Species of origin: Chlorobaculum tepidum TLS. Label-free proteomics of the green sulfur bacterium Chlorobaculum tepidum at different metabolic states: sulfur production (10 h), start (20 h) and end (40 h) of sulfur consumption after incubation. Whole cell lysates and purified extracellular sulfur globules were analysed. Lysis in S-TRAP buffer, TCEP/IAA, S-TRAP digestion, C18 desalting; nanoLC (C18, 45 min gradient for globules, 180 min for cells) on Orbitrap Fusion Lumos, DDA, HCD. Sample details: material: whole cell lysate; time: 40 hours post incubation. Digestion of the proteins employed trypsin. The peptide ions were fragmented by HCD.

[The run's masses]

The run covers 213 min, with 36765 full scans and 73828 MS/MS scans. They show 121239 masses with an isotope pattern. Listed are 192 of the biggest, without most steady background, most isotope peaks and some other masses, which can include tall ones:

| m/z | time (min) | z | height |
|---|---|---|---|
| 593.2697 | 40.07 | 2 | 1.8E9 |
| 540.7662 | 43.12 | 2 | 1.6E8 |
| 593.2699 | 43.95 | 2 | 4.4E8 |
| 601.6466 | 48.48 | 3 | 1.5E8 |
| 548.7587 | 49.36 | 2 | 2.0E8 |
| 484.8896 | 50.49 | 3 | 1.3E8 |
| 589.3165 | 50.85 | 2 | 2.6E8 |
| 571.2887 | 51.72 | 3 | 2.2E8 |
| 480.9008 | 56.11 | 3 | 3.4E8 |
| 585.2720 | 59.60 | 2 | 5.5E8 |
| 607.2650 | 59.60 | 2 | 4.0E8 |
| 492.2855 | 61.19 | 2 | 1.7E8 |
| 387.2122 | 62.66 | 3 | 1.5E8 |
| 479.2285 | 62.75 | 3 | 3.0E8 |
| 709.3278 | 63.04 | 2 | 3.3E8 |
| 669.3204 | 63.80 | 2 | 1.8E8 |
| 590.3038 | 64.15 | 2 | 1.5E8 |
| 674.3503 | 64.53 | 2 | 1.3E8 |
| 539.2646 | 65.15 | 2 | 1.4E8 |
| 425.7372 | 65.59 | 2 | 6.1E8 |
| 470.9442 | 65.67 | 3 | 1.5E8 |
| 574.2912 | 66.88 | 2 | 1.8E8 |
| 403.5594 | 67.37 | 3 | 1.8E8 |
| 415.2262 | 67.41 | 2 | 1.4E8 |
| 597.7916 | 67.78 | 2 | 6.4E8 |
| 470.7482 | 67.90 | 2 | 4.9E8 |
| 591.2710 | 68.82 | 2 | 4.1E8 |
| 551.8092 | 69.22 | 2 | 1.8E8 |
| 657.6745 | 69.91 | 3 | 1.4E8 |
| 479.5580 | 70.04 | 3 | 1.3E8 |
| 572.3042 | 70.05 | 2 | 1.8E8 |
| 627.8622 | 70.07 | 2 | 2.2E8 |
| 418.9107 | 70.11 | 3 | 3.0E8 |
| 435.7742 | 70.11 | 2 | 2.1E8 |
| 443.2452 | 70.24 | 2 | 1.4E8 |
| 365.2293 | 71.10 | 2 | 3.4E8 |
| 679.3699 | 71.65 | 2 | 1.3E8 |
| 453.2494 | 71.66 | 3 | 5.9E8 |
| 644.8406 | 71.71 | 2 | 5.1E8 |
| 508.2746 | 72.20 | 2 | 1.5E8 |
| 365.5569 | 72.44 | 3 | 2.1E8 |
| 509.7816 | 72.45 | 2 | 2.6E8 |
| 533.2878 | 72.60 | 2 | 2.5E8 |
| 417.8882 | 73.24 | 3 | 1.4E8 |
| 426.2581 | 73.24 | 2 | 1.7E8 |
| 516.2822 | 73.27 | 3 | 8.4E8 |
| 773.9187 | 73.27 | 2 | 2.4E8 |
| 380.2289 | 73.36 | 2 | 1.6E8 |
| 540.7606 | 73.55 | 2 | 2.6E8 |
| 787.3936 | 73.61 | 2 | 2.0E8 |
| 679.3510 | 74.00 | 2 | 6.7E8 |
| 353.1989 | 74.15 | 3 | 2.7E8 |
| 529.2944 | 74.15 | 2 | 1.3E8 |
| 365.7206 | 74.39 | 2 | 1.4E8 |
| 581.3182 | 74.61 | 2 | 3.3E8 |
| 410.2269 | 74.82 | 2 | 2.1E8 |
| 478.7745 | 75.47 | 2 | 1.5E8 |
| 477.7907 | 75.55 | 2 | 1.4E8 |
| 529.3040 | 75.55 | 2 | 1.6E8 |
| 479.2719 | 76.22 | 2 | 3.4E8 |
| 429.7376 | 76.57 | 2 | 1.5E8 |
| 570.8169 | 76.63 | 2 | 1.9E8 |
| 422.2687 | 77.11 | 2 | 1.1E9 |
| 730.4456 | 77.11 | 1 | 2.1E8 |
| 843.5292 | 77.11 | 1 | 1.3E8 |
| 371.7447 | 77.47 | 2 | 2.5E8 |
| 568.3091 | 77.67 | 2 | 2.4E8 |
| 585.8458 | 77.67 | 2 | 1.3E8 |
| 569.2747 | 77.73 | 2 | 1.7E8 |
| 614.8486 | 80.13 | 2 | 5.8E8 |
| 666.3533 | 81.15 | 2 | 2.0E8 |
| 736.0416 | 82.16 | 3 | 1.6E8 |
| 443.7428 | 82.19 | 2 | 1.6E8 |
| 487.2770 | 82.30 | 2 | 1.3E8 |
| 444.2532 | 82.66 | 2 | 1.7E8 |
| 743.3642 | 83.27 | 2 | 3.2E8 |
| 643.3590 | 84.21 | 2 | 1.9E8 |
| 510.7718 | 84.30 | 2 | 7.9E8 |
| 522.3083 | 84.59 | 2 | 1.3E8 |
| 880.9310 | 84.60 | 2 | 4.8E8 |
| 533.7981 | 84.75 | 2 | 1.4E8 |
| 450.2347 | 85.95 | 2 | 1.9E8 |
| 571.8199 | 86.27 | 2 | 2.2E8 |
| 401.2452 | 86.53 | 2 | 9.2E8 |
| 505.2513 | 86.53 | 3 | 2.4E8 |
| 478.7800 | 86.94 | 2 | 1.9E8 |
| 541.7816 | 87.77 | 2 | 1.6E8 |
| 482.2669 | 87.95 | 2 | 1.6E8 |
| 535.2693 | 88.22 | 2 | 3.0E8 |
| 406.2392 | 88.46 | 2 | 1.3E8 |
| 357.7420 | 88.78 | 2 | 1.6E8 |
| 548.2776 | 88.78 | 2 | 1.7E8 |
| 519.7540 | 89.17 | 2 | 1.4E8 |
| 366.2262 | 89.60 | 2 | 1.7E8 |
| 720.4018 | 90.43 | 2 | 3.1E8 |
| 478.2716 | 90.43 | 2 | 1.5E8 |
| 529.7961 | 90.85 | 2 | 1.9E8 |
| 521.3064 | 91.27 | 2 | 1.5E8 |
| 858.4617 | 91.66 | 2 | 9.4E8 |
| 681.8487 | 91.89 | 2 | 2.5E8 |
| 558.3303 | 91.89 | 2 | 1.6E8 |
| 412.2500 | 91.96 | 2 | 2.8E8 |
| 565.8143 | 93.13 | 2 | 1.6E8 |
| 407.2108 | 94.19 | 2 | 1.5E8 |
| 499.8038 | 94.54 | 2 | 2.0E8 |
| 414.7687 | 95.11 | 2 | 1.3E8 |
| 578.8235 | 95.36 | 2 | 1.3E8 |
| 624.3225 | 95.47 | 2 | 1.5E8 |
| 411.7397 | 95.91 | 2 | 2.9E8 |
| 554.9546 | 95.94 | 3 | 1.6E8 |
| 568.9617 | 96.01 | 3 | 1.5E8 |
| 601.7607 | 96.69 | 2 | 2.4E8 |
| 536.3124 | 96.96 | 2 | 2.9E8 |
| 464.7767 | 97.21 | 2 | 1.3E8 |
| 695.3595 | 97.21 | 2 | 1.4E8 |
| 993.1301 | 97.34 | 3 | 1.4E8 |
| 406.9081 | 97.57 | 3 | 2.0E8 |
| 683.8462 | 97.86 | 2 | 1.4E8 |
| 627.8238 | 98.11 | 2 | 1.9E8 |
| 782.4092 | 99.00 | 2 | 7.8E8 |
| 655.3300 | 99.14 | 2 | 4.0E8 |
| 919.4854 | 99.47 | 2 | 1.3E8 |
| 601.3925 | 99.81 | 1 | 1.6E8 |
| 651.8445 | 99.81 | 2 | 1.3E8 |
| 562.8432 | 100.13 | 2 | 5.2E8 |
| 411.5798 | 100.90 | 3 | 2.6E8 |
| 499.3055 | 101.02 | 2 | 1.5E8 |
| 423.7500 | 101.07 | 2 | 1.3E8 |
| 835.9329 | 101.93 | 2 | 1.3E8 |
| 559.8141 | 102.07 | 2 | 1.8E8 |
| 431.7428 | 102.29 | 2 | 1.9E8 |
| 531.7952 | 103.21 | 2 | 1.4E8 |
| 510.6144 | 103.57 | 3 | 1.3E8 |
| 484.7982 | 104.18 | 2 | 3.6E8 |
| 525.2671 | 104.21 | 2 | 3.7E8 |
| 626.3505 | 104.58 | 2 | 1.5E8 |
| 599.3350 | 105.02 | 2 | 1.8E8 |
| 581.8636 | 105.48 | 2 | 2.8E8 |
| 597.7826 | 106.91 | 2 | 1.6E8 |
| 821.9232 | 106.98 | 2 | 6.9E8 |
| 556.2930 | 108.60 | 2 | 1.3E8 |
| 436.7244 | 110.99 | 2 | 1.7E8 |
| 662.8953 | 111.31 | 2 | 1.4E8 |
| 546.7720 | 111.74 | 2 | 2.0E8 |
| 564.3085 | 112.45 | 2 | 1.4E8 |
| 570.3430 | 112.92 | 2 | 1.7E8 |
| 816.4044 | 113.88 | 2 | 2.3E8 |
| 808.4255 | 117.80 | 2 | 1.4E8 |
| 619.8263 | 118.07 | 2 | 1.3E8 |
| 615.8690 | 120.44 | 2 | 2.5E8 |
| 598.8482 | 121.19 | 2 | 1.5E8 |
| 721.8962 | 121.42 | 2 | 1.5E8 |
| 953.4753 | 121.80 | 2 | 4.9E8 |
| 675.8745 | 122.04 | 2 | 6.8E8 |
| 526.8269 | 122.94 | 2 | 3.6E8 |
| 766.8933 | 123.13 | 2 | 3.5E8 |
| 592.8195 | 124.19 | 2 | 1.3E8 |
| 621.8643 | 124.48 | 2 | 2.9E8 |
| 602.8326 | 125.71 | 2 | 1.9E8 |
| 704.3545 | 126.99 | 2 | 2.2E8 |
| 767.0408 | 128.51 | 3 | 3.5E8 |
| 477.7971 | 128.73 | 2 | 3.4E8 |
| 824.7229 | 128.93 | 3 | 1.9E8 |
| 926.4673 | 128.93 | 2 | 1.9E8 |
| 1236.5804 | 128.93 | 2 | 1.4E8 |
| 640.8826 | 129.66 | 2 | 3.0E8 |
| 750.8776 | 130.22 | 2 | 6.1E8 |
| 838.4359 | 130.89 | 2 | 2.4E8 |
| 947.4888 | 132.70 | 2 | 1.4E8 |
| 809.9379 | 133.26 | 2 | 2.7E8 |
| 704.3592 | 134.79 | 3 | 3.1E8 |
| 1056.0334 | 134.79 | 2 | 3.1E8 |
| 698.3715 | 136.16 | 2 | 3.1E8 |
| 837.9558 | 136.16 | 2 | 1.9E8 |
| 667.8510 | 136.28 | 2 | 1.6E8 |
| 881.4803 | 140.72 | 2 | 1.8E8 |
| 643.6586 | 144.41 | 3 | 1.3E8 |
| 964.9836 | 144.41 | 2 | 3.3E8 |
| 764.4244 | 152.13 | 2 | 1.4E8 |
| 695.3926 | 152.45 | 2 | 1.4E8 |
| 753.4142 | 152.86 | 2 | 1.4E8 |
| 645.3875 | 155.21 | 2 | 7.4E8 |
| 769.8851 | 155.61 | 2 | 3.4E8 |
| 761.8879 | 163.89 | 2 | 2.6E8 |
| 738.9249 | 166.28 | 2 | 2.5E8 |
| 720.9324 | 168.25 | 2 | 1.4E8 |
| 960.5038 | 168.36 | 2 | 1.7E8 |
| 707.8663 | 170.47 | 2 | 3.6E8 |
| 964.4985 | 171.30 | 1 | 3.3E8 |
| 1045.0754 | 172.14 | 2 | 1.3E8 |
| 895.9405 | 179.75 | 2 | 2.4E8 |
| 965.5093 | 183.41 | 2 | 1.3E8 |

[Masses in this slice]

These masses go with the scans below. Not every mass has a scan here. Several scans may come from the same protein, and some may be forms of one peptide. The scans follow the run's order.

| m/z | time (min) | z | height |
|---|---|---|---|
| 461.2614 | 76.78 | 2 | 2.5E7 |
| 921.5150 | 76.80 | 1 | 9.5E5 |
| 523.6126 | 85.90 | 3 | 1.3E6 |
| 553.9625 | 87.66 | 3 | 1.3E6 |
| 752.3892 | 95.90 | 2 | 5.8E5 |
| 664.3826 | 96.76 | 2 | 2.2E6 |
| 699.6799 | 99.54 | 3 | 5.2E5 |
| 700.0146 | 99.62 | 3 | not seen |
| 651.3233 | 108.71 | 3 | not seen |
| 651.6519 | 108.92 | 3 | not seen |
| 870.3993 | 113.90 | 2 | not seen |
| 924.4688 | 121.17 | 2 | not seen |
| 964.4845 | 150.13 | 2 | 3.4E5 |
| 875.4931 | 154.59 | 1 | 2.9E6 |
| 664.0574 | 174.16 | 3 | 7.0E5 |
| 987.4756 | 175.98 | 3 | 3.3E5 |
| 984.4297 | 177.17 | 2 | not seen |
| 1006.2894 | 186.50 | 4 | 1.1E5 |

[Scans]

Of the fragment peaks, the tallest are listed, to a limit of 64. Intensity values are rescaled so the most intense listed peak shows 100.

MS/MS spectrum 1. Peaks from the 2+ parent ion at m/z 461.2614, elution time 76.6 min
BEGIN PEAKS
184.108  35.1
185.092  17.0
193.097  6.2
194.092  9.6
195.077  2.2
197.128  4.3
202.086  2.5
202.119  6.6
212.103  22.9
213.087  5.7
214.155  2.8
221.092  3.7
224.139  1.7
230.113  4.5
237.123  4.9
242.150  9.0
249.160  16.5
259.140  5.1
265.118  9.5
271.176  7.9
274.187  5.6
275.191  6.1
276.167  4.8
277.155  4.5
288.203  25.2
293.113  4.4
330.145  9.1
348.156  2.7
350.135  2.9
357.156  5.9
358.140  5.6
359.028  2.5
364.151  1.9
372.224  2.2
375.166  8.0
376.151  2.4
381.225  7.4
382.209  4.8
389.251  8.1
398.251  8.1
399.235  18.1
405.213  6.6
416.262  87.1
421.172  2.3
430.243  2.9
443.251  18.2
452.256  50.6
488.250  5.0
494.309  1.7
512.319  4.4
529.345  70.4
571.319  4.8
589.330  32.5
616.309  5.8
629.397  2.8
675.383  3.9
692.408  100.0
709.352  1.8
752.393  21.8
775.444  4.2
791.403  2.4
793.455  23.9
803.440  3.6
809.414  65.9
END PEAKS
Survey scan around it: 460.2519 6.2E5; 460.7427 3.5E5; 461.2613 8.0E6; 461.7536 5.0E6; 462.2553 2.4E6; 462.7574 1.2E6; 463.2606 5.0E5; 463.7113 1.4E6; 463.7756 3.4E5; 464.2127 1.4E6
Identified fragments: 692.408 y5, 416.262 y3, 529.345 y4, 452.256 p-H2O 2+, 288.203 y2, 793.455 y6, 212.103 b2-H2O, 399.235 y3-NH3, 249.160 int(YI-CO), 265.118 int(TY), 242.150 int(IQ), 398.251 y3-H2O, 375.166 b3-H2O, 271.176 y2-NH3, 202.119 a2, 405.213 int(YIQ), 616.309 b5-H2O, 213.087 b2-NH3, 488.250 b4-H2O, 237.123 int(TY-CO), 230.113 b2, 277.155 int(YI), 512.319 y4-NH3, 775.444 y6-H2O, 675.383 y5-NH3, 214.155 int(IQ-CO), 376.151 b3-NH3
Ranked matches:
  QTYIQLR (secure)
Probably co-isolated: LGYEALTR (2+, m/z 461.75): 276.167 y2, 389.251 y3, 589.330 y5, 752.393 y6, 809.414 y7

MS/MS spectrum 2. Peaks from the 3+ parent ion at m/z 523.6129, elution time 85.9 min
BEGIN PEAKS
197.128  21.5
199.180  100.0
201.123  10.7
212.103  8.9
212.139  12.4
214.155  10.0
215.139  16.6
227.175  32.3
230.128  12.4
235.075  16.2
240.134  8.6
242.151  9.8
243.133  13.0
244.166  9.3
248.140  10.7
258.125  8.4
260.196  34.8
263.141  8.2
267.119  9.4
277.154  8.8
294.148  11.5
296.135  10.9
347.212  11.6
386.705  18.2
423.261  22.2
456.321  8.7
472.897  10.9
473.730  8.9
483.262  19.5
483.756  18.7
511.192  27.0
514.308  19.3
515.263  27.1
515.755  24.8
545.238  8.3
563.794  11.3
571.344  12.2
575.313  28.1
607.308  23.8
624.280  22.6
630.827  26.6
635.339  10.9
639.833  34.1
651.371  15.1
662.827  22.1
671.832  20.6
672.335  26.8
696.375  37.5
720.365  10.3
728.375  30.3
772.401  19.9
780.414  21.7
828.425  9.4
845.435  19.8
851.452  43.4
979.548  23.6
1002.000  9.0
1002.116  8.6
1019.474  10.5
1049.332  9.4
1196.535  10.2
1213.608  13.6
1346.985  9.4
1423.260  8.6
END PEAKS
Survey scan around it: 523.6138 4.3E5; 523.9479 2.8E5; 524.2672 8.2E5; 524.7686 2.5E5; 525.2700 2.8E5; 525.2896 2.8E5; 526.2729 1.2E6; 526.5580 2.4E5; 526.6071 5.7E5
Identified fragments: 199.180 a2, 851.452 y7, 696.375 y12-CH4SO 2+, 260.196 y2, 639.833 y11-CH4SO 2+, 227.175 b2, 728.375 y12 2+, 575.313 y10-CH4SO 2+, 672.335 y11 2+ M+1, 607.308 y10 2+, 979.548 y8, 423.261 y3, 662.827 y11-H2O 2+, 780.414 y6, 671.832 y11 2+, 651.371 y5, 1213.608 y10, 563.794 y9 2+
Ranked matches:
  ILESM[Oxidation]KAEEVYLK (secure)

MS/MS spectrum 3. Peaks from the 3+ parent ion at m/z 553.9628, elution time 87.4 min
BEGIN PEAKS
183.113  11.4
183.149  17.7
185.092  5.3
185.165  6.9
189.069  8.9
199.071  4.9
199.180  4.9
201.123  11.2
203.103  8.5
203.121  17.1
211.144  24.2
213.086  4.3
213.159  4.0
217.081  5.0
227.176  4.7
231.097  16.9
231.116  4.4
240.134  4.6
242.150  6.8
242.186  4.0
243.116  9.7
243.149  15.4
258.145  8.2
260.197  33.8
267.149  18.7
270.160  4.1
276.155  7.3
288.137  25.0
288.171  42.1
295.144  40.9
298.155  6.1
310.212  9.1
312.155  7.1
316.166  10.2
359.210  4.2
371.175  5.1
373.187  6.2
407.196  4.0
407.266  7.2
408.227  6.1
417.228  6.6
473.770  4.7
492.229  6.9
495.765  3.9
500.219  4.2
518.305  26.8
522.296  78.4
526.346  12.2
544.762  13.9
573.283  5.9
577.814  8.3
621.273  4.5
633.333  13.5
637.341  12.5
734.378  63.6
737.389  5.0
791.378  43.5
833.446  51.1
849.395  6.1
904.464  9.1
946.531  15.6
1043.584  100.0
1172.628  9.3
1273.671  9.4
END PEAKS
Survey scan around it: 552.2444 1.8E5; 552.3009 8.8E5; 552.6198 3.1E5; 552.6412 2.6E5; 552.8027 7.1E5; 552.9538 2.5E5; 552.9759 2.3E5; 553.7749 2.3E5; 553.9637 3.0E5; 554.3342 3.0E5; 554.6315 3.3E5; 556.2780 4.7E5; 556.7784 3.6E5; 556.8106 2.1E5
Identified fragments: 1043.584 y9, 522.296 y9 2+, 734.378 y6, 833.446 y7, 518.305 y4, 288.137 b3, 211.144 int(PL), 183.149 int(PL-CO), 203.121 int(MV-CO), 231.097 int(TE), 946.531 y8, 633.333 y5, 637.341 y11 2+, 183.113 int(VT-H2O), 201.123 int(VT), 1273.671 y11, 1172.628 y10, 310.212 int(PLV), 189.069 int(GM), 203.103 int(TE-CO), 577.814 y10-H2O 2+, 185.165 int(LV-CO), 417.228 y7 2+, 217.081 int(TD), 199.071 int(TD-H2O), 473.770 y8 2+, 231.116 int(MV), 213.086 int(TE-H2O), 213.159 int(LV)
Ranked matches:
  VGMVTEPLVTDSQKR (secure)

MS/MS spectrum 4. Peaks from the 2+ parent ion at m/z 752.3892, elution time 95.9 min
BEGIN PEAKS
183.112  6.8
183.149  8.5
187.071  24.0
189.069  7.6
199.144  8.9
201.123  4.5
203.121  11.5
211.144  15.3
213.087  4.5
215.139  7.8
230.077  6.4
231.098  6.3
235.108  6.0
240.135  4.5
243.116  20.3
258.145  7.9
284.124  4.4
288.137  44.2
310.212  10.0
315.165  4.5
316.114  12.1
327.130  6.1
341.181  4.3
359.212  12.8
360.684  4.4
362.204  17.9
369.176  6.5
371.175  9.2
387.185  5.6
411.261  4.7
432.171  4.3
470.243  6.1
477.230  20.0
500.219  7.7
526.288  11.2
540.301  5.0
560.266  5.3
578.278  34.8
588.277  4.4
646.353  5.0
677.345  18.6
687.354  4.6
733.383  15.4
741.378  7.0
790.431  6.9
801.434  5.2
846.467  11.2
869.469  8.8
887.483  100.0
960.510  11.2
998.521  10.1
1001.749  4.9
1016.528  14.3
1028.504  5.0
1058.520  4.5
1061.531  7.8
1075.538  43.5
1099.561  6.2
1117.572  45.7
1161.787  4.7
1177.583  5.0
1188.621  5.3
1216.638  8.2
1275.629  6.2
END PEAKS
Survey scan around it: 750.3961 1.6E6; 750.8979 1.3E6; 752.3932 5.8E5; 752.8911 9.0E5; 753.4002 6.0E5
Compared with scan 3, the neutral mass is about 156.10 Da lighter. Recurring here: that scan's b3. Moved by the same mass: that scan's y4 to 362.204 (y3 here), y5 to 477.230 (y4 here), y6 to 578.278 (y5 here), y7 to 677.345 (y6 here), y8 to 790.431 (y7 here).
Identified fragments: 887.483 y8, 1117.572 y10, 288.137 b3, 578.278 y5, 477.230 y4, 677.345 y6, 362.204 y3, 211.144 int(PL), 1016.528 y9, 526.288 int(PLVTD), 998.521 y9-H2O, 310.212 int(PLV), 869.469 y8-H2O, 183.149 int(PL-CO), 1216.638 y11, 258.145 y2-NH3, 189.069 int(GM), 790.431 y7, 183.112 int(VT-H2O), 231.098 int(TE), 1099.561 y10-H2O, 470.243 b5-H2O, 560.266 y5-H2O, 411.261 int(PLVT), 213.087 int(TE-H2O), 201.123 int(VT), 432.171 int(TDSQ)
Ranked matches:
  VGMVTEPLVTDSQK (secure)

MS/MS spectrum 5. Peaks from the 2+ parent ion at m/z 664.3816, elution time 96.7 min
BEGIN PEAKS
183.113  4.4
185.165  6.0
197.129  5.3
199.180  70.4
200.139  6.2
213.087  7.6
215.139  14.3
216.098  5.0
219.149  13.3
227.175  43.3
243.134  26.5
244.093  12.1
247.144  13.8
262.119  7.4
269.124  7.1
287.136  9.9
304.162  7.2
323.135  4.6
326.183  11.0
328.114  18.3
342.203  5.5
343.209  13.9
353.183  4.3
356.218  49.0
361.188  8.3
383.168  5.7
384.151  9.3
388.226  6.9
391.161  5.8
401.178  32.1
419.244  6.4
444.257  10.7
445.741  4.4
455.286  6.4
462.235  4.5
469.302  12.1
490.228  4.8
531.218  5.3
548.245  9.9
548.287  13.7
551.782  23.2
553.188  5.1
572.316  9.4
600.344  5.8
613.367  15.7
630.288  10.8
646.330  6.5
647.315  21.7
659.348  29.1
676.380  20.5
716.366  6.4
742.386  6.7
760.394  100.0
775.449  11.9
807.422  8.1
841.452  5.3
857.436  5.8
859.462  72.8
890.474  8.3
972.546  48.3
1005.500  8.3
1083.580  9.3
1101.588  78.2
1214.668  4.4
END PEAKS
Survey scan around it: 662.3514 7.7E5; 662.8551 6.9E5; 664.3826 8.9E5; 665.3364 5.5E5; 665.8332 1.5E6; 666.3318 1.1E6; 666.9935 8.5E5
Identified fragments: 760.394 y7, 1101.588 y10, 859.462 y8, 199.180 a2, 356.218 b3, 972.546 y9, 227.175 b2, 659.348 y6, 243.134 int(IE), 215.139 int(IE-CO), 343.209 y3, 469.302 b4, 326.183 y3-NH3, 444.257 y4, 572.316 y5, 1083.580 y10-H2O, 742.386 y7-H2O, 455.286 int(IELV), 342.203 int(ELV), 841.452 y8-H2O, 216.098 int(SQ), 1214.668 y11
Ranked matches:
  IIELVTSQTPAR (secure)

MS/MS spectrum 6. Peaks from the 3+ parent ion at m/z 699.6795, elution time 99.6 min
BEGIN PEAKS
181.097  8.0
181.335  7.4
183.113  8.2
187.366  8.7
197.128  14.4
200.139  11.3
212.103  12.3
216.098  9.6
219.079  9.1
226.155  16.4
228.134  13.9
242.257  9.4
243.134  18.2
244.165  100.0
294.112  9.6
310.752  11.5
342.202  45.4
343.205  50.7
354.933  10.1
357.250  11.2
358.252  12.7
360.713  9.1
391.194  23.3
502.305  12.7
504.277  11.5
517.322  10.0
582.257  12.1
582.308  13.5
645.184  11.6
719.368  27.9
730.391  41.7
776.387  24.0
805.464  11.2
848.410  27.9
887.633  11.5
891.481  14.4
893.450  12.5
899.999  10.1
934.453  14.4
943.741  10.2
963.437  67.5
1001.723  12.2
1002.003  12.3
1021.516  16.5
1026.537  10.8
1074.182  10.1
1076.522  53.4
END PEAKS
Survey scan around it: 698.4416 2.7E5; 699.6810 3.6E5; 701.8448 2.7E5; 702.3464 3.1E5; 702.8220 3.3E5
Identified fragments: 963.437 y8, 1076.522 y9, 730.391 b6, 719.368 y6, 848.410 y7, 391.194 y3, 1021.516 b8, 502.305 b4, 893.450 b7, 504.277 y4
Ranked matches:
  KIM[Oxidation]INNYQLDESQISER (secure)

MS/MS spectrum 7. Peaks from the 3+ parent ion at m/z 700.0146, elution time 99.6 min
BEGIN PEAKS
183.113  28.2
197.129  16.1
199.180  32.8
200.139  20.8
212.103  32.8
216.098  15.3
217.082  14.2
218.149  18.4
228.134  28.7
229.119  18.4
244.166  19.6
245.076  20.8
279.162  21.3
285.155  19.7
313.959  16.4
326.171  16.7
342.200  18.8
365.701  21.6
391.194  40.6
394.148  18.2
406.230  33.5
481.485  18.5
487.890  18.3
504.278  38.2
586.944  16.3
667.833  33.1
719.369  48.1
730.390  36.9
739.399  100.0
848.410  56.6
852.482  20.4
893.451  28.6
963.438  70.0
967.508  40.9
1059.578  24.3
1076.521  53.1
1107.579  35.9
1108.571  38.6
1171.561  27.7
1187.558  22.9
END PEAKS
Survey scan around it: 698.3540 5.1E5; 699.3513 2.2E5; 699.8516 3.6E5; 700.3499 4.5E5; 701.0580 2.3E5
Identified fragments: 963.438 y8, 848.410 y7, 1076.521 y9, 719.369 y6, 391.194 y3, 504.278 y4, 730.390 b6, 893.451 b7, 1187.558 y10-NH3, 365.701 b6 2+
Ranked matches:
  KIM[Oxidation]INNYQLDESQISER selected as M+1 (secure)

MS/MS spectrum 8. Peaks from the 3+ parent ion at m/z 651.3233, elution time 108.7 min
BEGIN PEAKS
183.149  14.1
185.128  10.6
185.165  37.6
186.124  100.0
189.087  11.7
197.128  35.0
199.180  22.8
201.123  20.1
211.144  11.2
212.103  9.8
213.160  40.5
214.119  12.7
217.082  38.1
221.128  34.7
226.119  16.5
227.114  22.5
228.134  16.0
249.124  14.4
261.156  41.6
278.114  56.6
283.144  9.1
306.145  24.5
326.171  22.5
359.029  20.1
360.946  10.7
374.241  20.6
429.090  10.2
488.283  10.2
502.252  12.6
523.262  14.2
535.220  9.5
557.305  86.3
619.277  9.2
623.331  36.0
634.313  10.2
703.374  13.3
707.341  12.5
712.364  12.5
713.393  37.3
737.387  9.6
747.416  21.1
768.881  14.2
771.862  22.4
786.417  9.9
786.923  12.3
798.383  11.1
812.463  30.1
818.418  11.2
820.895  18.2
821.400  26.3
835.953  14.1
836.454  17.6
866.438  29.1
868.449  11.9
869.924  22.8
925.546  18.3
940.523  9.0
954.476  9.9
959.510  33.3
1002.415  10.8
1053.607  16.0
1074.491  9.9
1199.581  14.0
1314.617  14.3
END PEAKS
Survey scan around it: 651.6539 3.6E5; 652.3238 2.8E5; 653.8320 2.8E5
Identified fragments: 186.124 a2, 821.400 y15 2+, 869.924 y16 2+, 326.171 int(PVE), 227.114 y2, 771.862 y14 2+, 226.119 y4-H2O 2+, 1314.617 y12, 1199.581 y11, 214.119 b2, 707.341 y13 2+, 954.476 y8
Ranked matches:
  NVPVEVDTGSGKNWLEAH (probable)

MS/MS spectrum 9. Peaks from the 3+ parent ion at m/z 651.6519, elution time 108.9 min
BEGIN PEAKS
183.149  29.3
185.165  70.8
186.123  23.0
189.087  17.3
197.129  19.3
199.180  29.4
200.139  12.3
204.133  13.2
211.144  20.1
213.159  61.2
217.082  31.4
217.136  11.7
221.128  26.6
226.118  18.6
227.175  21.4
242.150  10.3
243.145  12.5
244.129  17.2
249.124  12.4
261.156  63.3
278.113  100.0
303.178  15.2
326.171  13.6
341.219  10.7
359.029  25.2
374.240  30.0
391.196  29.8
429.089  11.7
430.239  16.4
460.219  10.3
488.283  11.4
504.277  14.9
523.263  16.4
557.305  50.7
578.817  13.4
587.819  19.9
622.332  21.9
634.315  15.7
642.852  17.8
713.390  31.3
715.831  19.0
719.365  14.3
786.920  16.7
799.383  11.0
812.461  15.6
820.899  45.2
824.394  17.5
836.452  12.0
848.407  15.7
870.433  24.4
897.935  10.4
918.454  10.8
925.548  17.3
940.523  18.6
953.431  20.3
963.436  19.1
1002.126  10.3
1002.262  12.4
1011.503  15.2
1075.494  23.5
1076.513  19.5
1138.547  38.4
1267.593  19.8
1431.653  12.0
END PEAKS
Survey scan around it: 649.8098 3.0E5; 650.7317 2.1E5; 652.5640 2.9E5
Compared with scan 6, the neutral mass is about 144.08 Da lighter. Shared peaks include scan 6's y3, y4, y6, y7, y8 and y9.
Identified fragments: 391.196 y3, 1076.513 y9, 963.436 y8, 244.129 y4-NH3 2+, 848.407 y7, 504.277 y4, 719.365 y6, 1431.653 b12-H2O, 217.136 a2
Ranked matches:
  IMINNYQLDESQISER (probable)

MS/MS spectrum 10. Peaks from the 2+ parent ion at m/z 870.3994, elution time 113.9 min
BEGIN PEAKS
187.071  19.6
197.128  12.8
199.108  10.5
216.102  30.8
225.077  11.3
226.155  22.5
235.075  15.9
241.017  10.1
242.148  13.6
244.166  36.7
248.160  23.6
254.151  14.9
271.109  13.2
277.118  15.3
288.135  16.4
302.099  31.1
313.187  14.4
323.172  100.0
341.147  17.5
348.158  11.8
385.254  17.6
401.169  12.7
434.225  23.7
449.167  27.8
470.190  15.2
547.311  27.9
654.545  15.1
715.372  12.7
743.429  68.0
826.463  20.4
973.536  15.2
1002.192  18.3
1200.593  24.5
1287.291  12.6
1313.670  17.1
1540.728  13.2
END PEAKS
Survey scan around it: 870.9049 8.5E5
Identified fragments: 743.429 y7, 302.099 int(EGD), 547.311 y5, 434.225 y4, 248.160 y2, 826.463 y8-CH4SO, 288.135 a2, 973.536 y9-CH4SO
Ranked matches:
  WEGDTNFM[Oxidation]PVLGETK (probable)

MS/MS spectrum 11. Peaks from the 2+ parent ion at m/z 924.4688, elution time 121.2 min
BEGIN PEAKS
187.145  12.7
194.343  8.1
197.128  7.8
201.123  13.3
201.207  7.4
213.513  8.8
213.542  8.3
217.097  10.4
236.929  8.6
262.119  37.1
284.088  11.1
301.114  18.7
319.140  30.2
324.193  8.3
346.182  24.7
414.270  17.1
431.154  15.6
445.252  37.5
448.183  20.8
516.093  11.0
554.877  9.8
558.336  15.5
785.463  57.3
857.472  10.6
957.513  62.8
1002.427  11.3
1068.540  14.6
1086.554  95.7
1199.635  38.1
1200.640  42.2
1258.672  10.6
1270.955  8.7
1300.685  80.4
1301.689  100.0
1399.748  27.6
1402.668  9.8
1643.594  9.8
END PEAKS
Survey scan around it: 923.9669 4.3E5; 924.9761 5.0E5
Identified fragments: -
Ranked matches: none found
Some peaks fit a peptide that may have been co-isolated: FNGEVTIEGDNLIVNGR (2+, m/z 923.97): 262.119 b2, 319.140 b3, 346.182 y3, 445.252 y4, 448.183 b4, 558.336 y5, 785.463 y7, 957.513 y9, 1086.554 y10, 1199.635 y11, 1300.685 y12, 1399.748 y13

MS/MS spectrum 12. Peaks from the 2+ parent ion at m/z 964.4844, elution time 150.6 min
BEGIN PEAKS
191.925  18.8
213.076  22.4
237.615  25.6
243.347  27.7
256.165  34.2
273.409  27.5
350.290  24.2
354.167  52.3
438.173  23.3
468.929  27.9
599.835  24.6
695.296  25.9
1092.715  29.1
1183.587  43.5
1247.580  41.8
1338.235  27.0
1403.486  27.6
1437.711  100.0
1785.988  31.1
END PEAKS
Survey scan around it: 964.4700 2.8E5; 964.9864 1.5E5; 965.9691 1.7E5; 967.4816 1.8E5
Identified fragments: -
Ranked matches: no peptide assigned

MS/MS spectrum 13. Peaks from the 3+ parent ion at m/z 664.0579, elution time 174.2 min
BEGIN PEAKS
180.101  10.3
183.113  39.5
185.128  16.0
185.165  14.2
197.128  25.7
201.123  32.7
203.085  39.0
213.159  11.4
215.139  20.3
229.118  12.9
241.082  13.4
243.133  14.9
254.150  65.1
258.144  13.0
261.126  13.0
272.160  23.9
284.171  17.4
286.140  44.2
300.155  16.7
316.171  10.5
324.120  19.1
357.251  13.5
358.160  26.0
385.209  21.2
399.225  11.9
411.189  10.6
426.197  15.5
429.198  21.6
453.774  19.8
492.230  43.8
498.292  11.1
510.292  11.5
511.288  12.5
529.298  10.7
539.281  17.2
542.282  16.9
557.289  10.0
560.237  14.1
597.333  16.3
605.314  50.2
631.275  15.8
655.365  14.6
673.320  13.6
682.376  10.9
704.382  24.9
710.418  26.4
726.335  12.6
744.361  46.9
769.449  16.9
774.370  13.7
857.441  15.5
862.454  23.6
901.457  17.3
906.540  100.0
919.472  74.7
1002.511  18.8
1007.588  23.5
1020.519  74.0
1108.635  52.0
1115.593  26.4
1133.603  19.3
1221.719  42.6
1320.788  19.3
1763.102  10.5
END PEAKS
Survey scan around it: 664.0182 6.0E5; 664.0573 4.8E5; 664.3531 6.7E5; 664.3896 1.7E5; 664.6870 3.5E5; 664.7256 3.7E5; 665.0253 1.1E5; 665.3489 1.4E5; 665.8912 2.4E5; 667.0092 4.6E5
Identified fragments: 906.540 y8, 254.150 b3-H2O, 1108.635 y10, 286.140 int(IGD), 1221.719 y11, 183.113 b2-H2O, 201.123 b2, 710.418 y6, 272.160 b3, 1007.588 y9, 385.209 int(GDIV), 453.774 y8 2+, 1320.788 y12, 284.171 y2, 539.281 b6-H2O, 769.449 b8, 300.155 int(TTP), 597.333 y5, 399.225 int(IGDI), 510.292 int(PVLAE), 529.298 a6, 557.289 b6
Ranked matches:
  LSAIGDIVLTTPVLAELHK (secure)

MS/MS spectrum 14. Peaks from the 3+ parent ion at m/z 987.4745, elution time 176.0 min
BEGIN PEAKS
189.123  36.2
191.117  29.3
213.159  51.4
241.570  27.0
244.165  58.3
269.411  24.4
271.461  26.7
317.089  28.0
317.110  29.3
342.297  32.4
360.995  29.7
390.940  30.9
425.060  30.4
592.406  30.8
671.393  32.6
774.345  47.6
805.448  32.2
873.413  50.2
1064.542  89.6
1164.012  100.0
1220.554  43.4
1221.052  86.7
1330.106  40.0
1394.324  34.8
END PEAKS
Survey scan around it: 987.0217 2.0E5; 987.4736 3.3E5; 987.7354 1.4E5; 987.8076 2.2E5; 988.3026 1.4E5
Identified fragments: -
Ranked matches: not identified

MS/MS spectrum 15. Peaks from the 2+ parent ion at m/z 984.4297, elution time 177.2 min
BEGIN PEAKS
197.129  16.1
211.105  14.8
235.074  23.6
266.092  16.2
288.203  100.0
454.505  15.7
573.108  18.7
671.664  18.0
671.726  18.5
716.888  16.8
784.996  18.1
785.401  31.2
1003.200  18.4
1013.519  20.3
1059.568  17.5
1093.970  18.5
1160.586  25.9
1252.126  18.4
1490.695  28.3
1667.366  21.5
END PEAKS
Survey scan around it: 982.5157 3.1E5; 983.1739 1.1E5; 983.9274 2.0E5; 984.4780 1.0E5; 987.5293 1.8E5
Identified fragments: -
Ranked matches: unknown

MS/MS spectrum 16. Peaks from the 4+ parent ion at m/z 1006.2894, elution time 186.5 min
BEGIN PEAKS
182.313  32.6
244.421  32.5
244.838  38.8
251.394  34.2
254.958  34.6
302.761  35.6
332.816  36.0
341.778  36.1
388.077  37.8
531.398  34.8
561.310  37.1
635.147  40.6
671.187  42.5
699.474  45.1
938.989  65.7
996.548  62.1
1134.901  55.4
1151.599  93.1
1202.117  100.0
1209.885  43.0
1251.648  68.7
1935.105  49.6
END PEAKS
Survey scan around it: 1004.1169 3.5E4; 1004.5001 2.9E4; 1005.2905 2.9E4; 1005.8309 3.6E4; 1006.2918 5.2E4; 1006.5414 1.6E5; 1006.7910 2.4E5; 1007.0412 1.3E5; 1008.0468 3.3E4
Identified fragments: 1202.117 y22 2+, 1151.599 y21 2+, 1251.648 y23 2+, 996.548 b10
Ranked matches:
  APFVPLVASNPAVASVVTPESLAAGSAYDLVLDLQNNRR (uncertain)

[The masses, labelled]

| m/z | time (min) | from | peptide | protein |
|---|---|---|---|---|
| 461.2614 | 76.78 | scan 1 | QTYIQLR | HIT family protein (Q8KEC9) |
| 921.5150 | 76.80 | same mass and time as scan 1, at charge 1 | QTYIQLR | HIT family protein (Q8KEC9) |
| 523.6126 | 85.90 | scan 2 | ILESM[Oxidation]KAEEVYLK | ExbD/TolR family protein (Q8KEQ2) |
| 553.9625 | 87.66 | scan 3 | VGMVTEPLVTDSQKR | ExbD/TolR family protein (Q8KEQ2) |
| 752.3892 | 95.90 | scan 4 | VGMVTEPLVTDSQK | ExbD/TolR family protein (Q8KEQ2) |
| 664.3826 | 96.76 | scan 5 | IIELVTSQTPAR | Heptosyltransferase (Q8KAL9) |
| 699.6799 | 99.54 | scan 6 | KIM[Oxidation]INNYQLDESQISER | ExbD/TolR family protein (Q8KEQ2) |
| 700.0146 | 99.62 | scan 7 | KIM[Oxidation]INNYQLDESQISER selected as M+1 | ExbD/TolR family protein (Q8KEQ2) |
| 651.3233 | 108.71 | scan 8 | NVPVEVDTGSGKNWLEAH | polA |
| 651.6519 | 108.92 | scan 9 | IMINNYQLDESQISER | ExbD/TolR family protein (Q8KEQ2) |
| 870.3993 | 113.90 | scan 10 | WEGDTNFM[Oxidation]PVLGETK | HIT family protein (Q8KEC9) |
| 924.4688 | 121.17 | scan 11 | no label | - |
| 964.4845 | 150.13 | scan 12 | no label | - |
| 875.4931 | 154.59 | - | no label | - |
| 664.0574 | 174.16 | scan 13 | LSAIGDIVLTTPVLAELHK | Heptosyltransferase (Q8KAL9) |
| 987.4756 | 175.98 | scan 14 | no label | - |
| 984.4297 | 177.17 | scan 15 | no label | - |
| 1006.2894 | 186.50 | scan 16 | APFVPLVASNPAVASVVTPESLAAGSAYDLVLDLQNNRR (uncertain) | Heptosyltransferase (Q8KAL9), if the peptide is right |

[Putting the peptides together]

- Scans 1 and 10: 2 peptides of HIT family protein (CT0760, Q8KEC9). These scans cover residues 133-147 and 155-161 of its 174 residues.
- Scans 2, 3, 4, 6, 7 and 9: 5 peptides of ExbD/TolR family protein (CT0634, Q8KEQ2). These scans cover residues 68-84, 88-100 and 125-139 of its 139 residues.
- Scans 5 and 13: 2 peptides of Heptosyltransferase (CT2137, Q8KAL9). These scans cover residues 21-39 and 193-204 of its 342 residues. Scan 16 may belong here too.